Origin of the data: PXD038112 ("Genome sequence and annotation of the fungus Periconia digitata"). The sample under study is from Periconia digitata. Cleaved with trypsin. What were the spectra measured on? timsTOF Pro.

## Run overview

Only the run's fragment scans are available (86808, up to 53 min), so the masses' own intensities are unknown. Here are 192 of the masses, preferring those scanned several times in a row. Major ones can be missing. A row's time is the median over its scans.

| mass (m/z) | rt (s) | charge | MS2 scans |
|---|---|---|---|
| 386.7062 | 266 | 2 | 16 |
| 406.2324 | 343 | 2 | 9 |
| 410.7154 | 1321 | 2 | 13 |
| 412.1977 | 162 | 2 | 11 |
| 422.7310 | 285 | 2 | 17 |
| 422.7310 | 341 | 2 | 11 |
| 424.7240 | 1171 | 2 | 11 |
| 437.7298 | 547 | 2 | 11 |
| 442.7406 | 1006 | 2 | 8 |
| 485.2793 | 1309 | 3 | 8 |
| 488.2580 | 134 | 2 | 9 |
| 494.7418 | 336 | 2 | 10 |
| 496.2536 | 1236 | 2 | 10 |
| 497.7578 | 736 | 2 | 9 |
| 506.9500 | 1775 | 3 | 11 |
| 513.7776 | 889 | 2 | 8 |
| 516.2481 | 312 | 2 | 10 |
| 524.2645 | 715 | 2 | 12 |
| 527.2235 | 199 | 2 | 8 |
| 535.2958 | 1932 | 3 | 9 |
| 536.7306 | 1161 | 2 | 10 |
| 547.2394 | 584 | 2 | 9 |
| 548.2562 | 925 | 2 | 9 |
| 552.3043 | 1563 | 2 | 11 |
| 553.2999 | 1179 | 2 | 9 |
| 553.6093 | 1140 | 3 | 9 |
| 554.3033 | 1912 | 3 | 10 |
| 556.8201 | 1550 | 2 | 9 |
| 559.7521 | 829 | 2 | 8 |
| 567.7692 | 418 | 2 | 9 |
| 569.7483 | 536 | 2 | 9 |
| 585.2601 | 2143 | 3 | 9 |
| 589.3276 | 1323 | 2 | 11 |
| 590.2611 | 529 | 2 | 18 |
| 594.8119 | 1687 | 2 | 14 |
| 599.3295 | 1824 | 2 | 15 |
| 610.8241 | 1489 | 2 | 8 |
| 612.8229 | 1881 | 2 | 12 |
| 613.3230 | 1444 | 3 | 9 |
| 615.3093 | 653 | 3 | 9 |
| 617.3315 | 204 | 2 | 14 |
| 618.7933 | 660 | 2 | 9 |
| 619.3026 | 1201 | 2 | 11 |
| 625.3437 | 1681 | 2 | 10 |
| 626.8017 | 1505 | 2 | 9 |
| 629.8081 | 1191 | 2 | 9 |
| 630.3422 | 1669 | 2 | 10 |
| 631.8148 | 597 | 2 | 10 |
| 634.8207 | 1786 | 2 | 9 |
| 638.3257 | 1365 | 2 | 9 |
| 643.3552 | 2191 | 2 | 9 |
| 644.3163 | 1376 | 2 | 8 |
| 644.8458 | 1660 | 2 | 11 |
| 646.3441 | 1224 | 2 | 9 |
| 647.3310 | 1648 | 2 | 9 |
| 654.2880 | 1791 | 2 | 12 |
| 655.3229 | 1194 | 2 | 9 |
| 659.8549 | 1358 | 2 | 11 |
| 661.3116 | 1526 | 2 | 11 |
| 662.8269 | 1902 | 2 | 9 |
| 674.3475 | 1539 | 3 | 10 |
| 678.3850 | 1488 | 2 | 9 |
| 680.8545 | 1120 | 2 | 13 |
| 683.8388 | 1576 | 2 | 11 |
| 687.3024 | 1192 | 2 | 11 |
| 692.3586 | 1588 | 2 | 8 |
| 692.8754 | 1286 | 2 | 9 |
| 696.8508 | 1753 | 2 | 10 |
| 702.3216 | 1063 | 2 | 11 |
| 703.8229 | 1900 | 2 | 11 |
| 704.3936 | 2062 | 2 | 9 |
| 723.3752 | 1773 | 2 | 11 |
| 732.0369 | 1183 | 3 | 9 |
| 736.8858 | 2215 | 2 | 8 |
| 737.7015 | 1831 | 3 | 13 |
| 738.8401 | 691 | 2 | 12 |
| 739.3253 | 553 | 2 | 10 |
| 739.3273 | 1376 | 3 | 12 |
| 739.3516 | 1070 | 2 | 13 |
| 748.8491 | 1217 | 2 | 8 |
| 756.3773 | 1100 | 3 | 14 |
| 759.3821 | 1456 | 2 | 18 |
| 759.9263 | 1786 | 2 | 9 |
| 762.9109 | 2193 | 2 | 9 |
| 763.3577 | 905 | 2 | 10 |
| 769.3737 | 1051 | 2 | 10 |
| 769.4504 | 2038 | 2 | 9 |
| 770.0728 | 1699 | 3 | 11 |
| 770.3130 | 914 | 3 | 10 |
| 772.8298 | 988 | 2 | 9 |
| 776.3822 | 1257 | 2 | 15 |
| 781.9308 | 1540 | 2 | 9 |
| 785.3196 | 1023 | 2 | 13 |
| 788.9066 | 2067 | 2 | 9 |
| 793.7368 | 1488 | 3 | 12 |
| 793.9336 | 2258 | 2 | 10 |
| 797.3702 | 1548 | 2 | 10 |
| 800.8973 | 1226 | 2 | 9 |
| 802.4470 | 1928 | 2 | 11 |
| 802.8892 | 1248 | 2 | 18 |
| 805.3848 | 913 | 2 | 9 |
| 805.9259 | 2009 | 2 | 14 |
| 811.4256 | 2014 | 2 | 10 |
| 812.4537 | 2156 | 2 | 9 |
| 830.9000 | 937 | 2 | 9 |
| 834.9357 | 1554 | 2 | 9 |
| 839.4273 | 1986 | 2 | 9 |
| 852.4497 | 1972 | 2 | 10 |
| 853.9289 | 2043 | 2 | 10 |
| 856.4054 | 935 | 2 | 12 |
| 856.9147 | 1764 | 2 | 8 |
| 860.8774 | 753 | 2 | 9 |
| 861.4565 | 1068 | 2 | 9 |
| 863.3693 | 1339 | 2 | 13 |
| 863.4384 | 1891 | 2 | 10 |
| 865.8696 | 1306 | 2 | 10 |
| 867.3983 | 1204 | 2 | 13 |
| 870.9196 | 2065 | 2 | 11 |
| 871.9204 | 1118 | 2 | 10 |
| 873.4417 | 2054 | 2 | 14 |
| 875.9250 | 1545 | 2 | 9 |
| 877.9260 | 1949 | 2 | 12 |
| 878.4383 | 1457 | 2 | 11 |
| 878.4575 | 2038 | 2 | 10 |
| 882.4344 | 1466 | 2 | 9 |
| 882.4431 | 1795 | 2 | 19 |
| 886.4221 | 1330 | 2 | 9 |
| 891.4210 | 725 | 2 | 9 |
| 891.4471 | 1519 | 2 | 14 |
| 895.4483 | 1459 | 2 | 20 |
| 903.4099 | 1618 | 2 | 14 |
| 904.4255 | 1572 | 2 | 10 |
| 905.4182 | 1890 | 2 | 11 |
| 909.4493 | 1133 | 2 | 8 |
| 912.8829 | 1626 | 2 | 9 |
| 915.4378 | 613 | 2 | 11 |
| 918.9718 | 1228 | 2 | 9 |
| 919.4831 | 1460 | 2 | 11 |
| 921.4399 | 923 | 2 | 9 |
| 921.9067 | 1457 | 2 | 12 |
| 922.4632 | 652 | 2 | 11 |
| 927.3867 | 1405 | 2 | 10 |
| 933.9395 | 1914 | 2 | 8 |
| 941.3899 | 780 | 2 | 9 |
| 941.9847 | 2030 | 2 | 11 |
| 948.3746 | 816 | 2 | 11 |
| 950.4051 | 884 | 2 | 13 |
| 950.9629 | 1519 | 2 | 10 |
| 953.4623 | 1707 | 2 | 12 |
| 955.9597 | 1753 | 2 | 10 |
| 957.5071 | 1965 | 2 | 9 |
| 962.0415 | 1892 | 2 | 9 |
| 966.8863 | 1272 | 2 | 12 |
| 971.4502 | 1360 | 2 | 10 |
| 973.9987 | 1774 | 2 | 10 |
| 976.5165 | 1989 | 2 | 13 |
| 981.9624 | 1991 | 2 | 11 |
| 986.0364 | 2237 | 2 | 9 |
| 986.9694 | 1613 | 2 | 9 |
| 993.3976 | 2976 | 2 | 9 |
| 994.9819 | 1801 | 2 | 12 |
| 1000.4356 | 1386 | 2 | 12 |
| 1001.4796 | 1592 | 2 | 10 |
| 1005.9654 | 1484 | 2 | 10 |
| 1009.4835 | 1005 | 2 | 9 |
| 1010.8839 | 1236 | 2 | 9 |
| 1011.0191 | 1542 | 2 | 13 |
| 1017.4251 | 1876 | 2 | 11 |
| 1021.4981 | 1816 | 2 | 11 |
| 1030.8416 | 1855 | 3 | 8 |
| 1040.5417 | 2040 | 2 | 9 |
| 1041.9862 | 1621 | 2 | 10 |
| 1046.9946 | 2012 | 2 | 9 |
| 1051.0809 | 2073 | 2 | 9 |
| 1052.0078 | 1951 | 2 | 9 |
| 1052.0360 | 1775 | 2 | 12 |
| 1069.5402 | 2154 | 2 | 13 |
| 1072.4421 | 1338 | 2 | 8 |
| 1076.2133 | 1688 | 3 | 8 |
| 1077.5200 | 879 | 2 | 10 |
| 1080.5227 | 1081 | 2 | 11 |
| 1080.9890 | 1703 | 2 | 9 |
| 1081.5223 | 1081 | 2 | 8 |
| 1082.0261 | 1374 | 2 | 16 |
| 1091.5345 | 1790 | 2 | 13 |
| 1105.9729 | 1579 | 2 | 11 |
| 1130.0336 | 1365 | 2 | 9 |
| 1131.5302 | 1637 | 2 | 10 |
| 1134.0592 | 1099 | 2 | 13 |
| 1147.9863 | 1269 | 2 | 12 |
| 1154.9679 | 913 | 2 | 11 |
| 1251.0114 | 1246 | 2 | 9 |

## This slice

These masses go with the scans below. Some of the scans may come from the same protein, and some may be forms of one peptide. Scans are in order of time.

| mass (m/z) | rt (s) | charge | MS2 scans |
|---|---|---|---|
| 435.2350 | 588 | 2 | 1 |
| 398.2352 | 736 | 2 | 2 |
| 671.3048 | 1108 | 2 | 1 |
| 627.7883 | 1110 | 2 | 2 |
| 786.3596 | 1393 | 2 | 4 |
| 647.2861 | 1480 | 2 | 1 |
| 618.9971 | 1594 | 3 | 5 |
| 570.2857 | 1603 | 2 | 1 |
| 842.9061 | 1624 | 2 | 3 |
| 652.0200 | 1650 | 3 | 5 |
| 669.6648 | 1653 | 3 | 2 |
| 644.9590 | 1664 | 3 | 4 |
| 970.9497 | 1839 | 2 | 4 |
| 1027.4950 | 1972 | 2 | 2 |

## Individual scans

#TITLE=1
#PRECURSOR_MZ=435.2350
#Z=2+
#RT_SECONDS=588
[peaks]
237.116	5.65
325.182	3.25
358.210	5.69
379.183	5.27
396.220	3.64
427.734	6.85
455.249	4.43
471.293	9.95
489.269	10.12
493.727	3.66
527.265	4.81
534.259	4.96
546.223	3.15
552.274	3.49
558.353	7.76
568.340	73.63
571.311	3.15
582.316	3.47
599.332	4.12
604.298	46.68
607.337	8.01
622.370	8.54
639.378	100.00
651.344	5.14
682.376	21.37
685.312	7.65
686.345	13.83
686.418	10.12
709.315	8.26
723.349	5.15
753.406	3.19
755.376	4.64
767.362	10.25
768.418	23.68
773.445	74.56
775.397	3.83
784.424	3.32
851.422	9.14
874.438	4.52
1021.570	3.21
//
Annotated peaks:
639.378,y6
568.340,y5
768.418,y7
471.293,y4
358.210,y3
396.220,internal APIN
325.182,internal PIN
Plausible peptides:
#1 TEAPINPK (0.99)
From: Actin (PDIGIT_LOCUS6781, A0A9W4UG78)

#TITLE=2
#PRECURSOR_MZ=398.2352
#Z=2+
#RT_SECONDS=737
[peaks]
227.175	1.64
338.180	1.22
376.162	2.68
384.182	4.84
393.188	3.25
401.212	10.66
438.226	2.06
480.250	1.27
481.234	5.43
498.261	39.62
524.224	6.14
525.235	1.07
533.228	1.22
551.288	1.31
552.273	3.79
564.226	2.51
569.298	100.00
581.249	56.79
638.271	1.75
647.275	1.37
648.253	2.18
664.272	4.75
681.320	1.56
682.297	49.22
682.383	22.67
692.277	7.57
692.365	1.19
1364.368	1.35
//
Annotated peaks:
569.298,y5
498.261,y4
682.383,y6
401.212,y3
481.234,y4-NH3
384.182,y3-NH3
552.273,y5-NH3
227.175,b2
551.288,y5-H2O
480.250,y4-H2O
Plausible peptides:
#1 ILAPPER (0.50)
#2 IIAPPER (0.50)
The sequence fits with Ile and with Leu.
From: Actin (PDIGIT_LOCUS6781, A0A9W4UG78)

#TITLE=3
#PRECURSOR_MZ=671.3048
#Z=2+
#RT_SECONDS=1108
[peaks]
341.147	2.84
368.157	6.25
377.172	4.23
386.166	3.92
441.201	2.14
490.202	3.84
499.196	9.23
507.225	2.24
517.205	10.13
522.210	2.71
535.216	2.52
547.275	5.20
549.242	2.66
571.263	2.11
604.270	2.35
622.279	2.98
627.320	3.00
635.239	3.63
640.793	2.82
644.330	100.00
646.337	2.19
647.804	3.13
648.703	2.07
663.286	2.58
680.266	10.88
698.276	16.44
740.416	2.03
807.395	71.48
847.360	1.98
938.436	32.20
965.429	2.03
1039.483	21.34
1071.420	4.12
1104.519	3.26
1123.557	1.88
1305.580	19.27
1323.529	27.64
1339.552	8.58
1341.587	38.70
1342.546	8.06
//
Annotated peaks:
644.330,y6
807.395,y7
938.436,y8
1039.483,y9
698.276,b7
680.266,b7-H2O
517.205,b6-H2O
547.275,y5
377.172,y3
386.166,b5-H2O
535.216,b6
965.429,b10
Plausible peptides:
#1 SGGTTMYPGISDR (0.99)
From: Actin (PDIGIT_LOCUS6781, A0A9W4UG78)

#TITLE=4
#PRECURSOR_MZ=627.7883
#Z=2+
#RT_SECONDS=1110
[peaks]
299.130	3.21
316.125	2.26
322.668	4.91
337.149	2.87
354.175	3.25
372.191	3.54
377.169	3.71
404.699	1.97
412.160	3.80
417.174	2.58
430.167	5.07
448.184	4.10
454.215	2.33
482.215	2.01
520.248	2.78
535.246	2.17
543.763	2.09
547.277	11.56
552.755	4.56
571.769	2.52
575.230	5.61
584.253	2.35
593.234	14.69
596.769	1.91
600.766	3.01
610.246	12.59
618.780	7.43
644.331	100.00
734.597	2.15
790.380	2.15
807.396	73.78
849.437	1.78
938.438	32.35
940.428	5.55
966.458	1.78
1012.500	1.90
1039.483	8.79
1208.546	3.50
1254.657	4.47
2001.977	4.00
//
Against scan 3, this peptide measures about 87.03 Da lighter. The peaks in common include that scan's y5, y6, y7, y8 and y9. Moved by the same mass: that scan's b6 to 448.184 (b5 here).
Annotated peaks:
644.331,y6
807.396,y7
938.438,y8
593.234,b6-H2O
547.277,y5
1039.483,y9
618.780,precursor-H2O^2
430.167,b5-H2O
322.668,y6^2
448.184,b5
299.130,b4-H2O
520.248,y9^2
790.380,y7-NH3
Plausible peptides:
#1 GGTTMYPGISDR (0.90)
From: Actin (PDIGIT_LOCUS6781, A0A9W4UG78)

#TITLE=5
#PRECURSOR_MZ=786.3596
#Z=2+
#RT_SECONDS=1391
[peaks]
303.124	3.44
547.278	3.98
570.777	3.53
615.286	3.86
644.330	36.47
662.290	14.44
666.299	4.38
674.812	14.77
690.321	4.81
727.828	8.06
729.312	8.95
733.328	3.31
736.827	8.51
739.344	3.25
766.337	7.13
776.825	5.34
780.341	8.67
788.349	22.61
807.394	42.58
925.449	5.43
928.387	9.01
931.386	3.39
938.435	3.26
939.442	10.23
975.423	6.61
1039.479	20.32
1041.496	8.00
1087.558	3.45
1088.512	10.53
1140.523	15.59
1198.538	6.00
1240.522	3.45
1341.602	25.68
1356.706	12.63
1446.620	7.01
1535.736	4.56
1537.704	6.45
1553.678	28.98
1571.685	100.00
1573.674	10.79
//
Relative to scan 3, this peptide measures about 230.11 Da heavier. Recurring here: that scan's y5, y6, y7, y8 and y9. Moved by the same mass: that scan's b7 to 928.387 (b9 here).
Annotated peaks:
807.394,y7
644.330,y6
1341.602,y13
1039.479,y9
1140.523,y10
662.290,y13-H2O^2
928.387,b9
736.827,y14^2
727.828,y14-H2O^2
547.278,y5
570.777,y10^2
938.435,y8
Plausible peptides:
#1 VMSGGTTMYPGISDR (0.99)
From: Actin (PDIGIT_LOCUS6781, A0A9W4UG78)

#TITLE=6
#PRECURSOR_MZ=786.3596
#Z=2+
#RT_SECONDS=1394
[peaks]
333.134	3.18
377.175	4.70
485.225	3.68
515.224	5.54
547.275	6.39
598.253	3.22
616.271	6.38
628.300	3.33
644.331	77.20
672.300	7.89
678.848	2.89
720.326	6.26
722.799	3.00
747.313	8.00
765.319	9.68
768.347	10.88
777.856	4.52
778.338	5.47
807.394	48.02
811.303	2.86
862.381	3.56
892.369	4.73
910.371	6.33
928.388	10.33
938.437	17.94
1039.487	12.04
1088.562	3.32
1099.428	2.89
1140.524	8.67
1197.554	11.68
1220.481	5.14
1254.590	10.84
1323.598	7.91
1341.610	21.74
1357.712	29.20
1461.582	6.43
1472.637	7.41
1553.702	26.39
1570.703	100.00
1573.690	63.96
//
Same precursor as scan 5 and at about the same time. The peaks in common include scan 5's b9, y5, y6, y7, y8, y9, y10 and y13.
Annotated peaks:
644.331,y6
807.394,y7
1341.610,y13
938.437,y8
1039.487,y9
1197.554,y11
1254.590,y12
928.388,b9
765.319,b8
1140.524,y10
747.313,b8-H2O
1323.598,y13-H2O
1472.637,y14
547.275,y5
616.271,b7-H2O
910.371,b9-H2O
515.224,b6-H2O
377.175,y3
777.856,precursor-NH3^2
Plausible peptides:
#1 VMSGGTTMYPGISDR (0.99)
From: Actin (PDIGIT_LOCUS6781, A0A9W4UG78)

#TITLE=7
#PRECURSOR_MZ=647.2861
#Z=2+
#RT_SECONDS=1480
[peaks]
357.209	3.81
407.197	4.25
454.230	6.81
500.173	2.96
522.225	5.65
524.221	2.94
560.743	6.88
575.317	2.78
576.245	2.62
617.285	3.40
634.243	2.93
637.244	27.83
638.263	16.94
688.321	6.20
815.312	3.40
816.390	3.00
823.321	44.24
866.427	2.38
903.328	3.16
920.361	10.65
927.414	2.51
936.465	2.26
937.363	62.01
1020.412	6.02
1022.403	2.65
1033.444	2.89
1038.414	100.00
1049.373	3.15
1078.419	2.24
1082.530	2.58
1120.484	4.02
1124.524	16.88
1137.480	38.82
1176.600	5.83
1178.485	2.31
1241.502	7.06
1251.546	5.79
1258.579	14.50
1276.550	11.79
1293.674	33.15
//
Annotated peaks:
1038.414,y8
937.363,y7
823.321,y6
1137.480,y9
637.244,y5
454.230,b5-NH3
1020.412,y8-H2O
522.225,y4
407.197,y3
357.209,b4
Plausible peptides:
#1 GVVTNWDDMEK (0.99)
From: Actin (PDIGIT_LOCUS6781, A0A9W4UG78)

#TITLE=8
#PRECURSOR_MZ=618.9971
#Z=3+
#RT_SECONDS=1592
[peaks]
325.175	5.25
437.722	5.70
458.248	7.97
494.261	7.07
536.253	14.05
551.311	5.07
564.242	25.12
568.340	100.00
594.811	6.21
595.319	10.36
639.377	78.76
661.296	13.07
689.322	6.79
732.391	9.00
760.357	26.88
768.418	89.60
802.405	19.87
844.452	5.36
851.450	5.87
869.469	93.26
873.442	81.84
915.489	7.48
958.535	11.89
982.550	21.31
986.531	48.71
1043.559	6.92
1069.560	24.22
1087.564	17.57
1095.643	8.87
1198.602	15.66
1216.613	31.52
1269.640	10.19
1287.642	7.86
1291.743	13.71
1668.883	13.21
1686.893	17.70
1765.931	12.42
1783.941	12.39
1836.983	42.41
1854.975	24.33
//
Compared with scan 1, the neutral mass is about 985.51 Da heavier. Shared peaks include that scan's y5, y6 and y7.
Annotated peaks:
568.340,y5
869.469,y8
768.418,y7
873.442,b8
639.377,y6
986.531,b9
1216.613,b11
760.357,b7
564.242,b5
1854.975,precursor
1069.560,b10-H2O
982.550,y9
1686.893,y15
1087.564,b10
1198.602,b11-H2O
1291.743,y12
1668.883,y15-H2O
661.296,b6
1765.931,y16-H2O
1783.941,y16
958.535,a9
595.319,y16^3
1269.640,b12-H2O
1095.643,y10
1287.642,b12
689.322,internal PEEHPV
851.450,y8-H2O
551.311,y5-NH3
Plausible peptides:
#1 APEEHPVLLTEAPINPK (0.99)
From: Actin (PDIGIT_LOCUS6781, A0A9W4UG78)

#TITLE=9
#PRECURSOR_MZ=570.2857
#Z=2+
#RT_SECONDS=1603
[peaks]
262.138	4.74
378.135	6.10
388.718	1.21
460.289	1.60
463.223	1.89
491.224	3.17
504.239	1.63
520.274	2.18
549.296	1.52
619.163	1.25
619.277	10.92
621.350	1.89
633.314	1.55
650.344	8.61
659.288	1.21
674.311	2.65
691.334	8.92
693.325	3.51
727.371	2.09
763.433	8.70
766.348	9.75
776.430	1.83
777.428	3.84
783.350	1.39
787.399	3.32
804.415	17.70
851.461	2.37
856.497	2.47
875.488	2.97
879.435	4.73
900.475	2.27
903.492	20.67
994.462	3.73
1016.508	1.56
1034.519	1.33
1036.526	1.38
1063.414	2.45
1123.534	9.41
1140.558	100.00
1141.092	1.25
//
Annotated peaks:
903.492,b8
804.415,b7
766.348,y7-NH3
691.334,b6
879.435,y8-NH3
994.462,y9-NH3
787.399,b7-NH3
875.488,a8
674.311,b6-NH3
520.274,b4
1016.508,b9-H2O
783.350,y7
1034.519,b9
Plausible peptides:
#1 KDLYGNIVMS (0.99)
From: Actin (PDIGIT_LOCUS6781, A0A9W4UG78)

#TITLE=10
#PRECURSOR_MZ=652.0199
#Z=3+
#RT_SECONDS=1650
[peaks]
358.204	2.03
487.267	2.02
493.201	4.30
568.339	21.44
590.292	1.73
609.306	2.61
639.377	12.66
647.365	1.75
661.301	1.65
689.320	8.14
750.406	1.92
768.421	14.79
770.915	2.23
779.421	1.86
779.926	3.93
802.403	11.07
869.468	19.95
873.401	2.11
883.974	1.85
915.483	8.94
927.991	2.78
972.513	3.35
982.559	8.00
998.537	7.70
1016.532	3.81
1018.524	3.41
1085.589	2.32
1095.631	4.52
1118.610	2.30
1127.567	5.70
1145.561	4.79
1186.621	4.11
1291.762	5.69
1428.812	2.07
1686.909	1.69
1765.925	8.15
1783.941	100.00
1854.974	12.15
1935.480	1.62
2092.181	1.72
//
Relative to scan 8, this peptide measures about 99.07 Da heavier. Recurring here: that scan's y6, y7, y8, y9, y10, y12, y15 and y16. Moved by the same mass: that scan's b8 to 972.513 (b9 here), b9 to 1085.589 (b10 here), b10 to 1186.621 (b11 here).
Annotated peaks:
1783.941,y16
568.339,y5
869.468,y8
768.421,y7
639.377,y6
1854.974,y17
1765.925,y16-H2O
689.320,internal PEEHPV
982.559,y9
1291.762,y12
1095.631,y10
493.201,internal PEEH
1186.621,b11
972.513,b9
927.991,y17^2
1085.589,b10
770.915,y14-NH3^2
1428.812,y13
358.204,y3
750.406,y7-H2O
779.421,y14^2
883.974,y16-NH3^2
1686.909,y15
Plausible peptides:
#1 VAPEEHPVLLTEAPINPK (0.99)
From: Actin (PDIGIT_LOCUS6781, A0A9W4UG78)

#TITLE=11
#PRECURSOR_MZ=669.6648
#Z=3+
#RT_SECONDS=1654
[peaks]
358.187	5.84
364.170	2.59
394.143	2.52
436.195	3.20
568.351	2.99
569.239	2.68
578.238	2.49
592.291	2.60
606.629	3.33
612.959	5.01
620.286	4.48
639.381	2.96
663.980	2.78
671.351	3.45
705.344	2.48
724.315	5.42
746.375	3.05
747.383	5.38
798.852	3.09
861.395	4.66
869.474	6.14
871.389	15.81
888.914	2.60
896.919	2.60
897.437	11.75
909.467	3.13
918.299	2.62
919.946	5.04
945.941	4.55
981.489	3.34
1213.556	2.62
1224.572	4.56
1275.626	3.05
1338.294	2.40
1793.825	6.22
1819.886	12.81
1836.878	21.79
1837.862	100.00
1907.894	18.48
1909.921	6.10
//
Annotated peaks:
1836.878,y16
1907.894,y17
869.474,y8
612.959,y16^3
861.395,y15-H2O^2
945.941,y17-NH3^2
620.286,b11^2
568.351,y5
639.381,y6
663.980,precursor-NH3^3
Plausible peptides:
#1 VAPEEHPVLLTEAPINPK + an iron(III) ion in place of three protons (+52.911 Da) (site open) (0.40)
From: Actin (PDIGIT_LOCUS6781, A0A9W4UG78), if the peptide is right

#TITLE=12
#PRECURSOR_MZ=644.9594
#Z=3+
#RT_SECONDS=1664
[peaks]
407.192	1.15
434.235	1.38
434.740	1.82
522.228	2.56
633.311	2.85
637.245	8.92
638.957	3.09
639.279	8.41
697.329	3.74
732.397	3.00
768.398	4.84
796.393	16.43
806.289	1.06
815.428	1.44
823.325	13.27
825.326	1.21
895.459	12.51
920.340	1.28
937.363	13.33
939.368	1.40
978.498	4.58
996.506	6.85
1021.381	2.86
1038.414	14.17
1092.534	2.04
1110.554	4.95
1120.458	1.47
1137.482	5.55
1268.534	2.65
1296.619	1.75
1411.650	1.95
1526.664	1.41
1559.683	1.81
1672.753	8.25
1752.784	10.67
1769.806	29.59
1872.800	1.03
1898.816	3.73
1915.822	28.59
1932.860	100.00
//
Against scan 7, this peptide measures about 639.30 Da heavier. Recurring here: that scan's y3, y4, y5, y6, y7, y8 and y9. Moved by the same mass: that scan's b4 to 996.506 (b9 here).
Annotated peaks:
1932.860,precursor
1769.806,y15
796.393,b7
1038.414,y8
937.363,y7
823.325,y6
895.459,b8
1752.784,y15-NH3
637.245,y5
639.279,precursor-NH3^3
1672.753,y14
996.506,b9
1137.482,y9
1110.554,b10
768.398,a7
978.498,b9-H2O
697.329,b6
638.957,precursor-H2O^3
1021.381,y8-NH3
522.228,y4
1092.534,b10-H2O
1411.650,b12
1559.683,y13
1296.619,b11
1120.458,y9-NH3
1526.664,b13
920.340,y7-NH3
407.192,y3
806.289,y6-NH3
Plausible peptides:
#1 YPIEHGVVTNWDDMEK (0.99)
From: Actin (PDIGIT_LOCUS6781, A0A9W4UG78)

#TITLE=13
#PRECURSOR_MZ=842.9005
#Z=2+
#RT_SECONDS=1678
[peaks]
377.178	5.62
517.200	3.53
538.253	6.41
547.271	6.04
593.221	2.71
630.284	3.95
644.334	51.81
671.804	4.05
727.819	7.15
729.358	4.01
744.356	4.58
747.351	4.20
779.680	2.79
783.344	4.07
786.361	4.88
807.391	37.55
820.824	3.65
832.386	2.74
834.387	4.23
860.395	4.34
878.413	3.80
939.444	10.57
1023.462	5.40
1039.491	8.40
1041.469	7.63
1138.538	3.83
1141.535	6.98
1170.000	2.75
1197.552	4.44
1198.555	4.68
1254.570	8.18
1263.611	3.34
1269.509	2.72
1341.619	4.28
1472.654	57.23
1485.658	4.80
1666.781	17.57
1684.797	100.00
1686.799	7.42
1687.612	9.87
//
Compared with scan 5, this peptide measures about 113.08 Da heavier. Recurring here: that scan's y6, y7, y9 and y13. Moved by the same mass: that scan's b9 to 1041.469 (b10 here).
Annotated peaks:
1684.797,precursor
1472.654,y14
644.334,y6
807.391,y7
1039.491,y9
1254.570,y12
1041.469,b10
727.819,y14-H2O^2
377.178,y3
1023.462,b10-H2O
786.361,y15^2
1198.555,y11 isotope
1197.552,y11
860.395,b9-H2O
1341.619,y13
834.387,precursor-NH3^2
729.358,b8-H2O
1138.538,b11
878.413,b9
Plausible peptides:
#1 IVMSGGTTMYPGISDR (0.99)
From: Actin (PDIGIT_LOCUS6781, A0A9W4UG78)

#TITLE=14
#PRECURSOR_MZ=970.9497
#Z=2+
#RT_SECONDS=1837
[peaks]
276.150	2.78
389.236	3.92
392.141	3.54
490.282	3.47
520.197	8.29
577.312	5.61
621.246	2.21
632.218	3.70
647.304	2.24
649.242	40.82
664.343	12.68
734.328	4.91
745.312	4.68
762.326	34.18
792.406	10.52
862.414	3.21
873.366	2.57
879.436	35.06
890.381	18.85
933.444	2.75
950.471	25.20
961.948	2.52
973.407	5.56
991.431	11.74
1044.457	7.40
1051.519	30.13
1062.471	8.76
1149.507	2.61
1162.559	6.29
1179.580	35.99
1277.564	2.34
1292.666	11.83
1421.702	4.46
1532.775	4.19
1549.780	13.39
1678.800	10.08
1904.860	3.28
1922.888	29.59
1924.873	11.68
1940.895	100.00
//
Annotated peaks:
1940.895,precursor
649.242,b5
1179.580,y11
879.436,y8
762.326,b6
1051.519,y10
950.471,y9
890.381,b7
1549.780,y14
664.343,y6
1292.666,y12
991.431,b8
792.406,y7
1678.800,y15
1062.471,b9
520.197,b4
1044.457,b9-H2O
1162.559,y11-NH3
577.312,y5
973.407,b8-H2O
734.328,a6
1421.702,y13
389.236,y3
632.218,b5-NH3
392.141,b3
490.282,y4
862.414,y8-NH3
276.150,y2
933.444,y9-NH3
1149.507,b10
873.366,b7-NH3
961.948,precursor-H2O^2
1277.564,b11
621.246,a5
Plausible peptides:
#1 DFEQEIQTASQSSTLEK (0.99)
From: Actin (PDIGIT_LOCUS6781, A0A9W4UG78)

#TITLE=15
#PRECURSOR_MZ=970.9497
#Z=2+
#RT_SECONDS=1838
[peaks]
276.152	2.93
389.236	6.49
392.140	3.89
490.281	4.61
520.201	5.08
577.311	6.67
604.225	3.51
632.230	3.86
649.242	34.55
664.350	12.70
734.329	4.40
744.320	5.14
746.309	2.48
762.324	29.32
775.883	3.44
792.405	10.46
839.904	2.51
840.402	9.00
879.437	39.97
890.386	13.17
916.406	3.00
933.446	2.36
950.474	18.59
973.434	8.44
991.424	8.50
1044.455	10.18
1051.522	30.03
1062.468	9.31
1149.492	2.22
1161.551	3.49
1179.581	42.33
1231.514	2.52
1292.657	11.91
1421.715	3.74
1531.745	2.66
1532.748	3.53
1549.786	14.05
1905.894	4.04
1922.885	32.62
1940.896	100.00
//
The same precursor as scan 14 and at about the same time. The peaks in common include scan 14's y7, y8, y9, y10, y11, y12, y13 and y14.
Annotated peaks:
1940.896,precursor
1179.581,y11
879.437,y8
649.242,b5
1051.522,y10
762.324,b6
950.474,y9
1549.786,y14
890.386,b7
664.350,y6
1292.657,y12
792.405,y7
1044.455,b9-H2O
1062.468,b9
991.424,b8
973.434,b8-H2O
577.311,y5
389.236,y3
744.320,b6-H2O
520.201,b4
490.281,y4
734.329,a6
392.140,b3
1421.715,y13
1532.748,y14-NH3
1161.551,y11-H2O
276.152,y2
1531.745,y14-H2O
839.904,y15^2
933.446,y9-NH3
1149.492,b10
Plausible peptides:
#1 DFEQEIQTASQSSTLEK (0.99)
From: Actin (PDIGIT_LOCUS6781, A0A9W4UG78)

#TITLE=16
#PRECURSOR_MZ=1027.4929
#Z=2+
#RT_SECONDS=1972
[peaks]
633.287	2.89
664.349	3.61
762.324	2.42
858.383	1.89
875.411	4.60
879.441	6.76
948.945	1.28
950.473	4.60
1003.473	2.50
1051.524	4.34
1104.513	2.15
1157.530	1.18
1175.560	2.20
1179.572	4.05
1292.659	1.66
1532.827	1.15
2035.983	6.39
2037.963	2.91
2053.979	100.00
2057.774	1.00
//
Against scan 14, this peptide measures about 113.09 Da heavier. The peaks in common include scan 14's y6, y8, y9, y10, y11 and y12. Moved by the same mass: that scan's b4 to 633.287 (b5 here), b5 to 762.324 (b6 here), b6 to 875.411 (b7 here), b7 to 1003.473 (b8 here), b8 to 1104.513 (b9 here).
Annotated peaks:
2053.979,precursor
879.441,y8
875.411,b7
950.473,y9
1051.524,y10
1179.572,y11
664.349,y6
633.287,b5
1003.473,b8
762.324,b6
1175.560,b10
1104.513,b9
858.383,b7-NH3
1292.659,y12
1157.530,b10-H2O
Plausible peptides:
#1 LDFEQEIQTASQSSTLEK (0.90)
From: Actin (PDIGIT_LOCUS6781, A0A9W4UG78)

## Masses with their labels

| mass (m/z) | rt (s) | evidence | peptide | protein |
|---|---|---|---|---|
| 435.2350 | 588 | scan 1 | TEAPINPK | Actin (A0A9W4UG78) |
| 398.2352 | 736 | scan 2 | ILAPPER (I or L uncertain) | Actin (A0A9W4UG78) |
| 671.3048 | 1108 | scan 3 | SGGTTMYPGISDR | Actin (A0A9W4UG78) |
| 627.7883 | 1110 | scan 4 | GGTTMYPGISDR | Actin (A0A9W4UG78) |
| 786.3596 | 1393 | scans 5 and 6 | VMSGGTTMYPGISDR | Actin (A0A9W4UG78) |
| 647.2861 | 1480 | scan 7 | GVVTNWDDMEK | Actin (A0A9W4UG78) |
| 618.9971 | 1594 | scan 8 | APEEHPVLLTEAPINPK | Actin (A0A9W4UG78) |
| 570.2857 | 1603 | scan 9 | KDLYGNIVMS | Actin (A0A9W4UG78) |
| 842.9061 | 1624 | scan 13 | IVMSGGTTMYPGISDR | Actin (A0A9W4UG78) |
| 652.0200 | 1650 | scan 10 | VAPEEHPVLLTEAPINPK | Actin (A0A9W4UG78) |
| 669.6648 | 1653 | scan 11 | VAPEEHPVLLTEAPINPK and an iron(III) ion in place of three protons (+52.911 Da), position not fixed by the fragments (only a guess) | Actin (A0A9W4UG78), if the peptide is right |
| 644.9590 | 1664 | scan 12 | YPIEHGVVTNWDDMEK | Actin (A0A9W4UG78) |
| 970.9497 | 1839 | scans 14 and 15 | DFEQEIQTASQSSTLEK | Actin (A0A9W4UG78) |
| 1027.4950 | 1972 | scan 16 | LDFEQEIQTASQSSTLEK | Actin (A0A9W4UG78) |

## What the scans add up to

- Scans 1, 2, 3, 4, 5, 6, 7, 8, 9, 10, 12, 13, 14, 15 and 16: 13 peptides of Actin (PDIGIT_LOCUS6781, A0A9W4UG78). These scans cover residues 69-84, 96-113, 221-238, 291-312 and 329-335 of its 375 residues. Scan 11 may belong here too.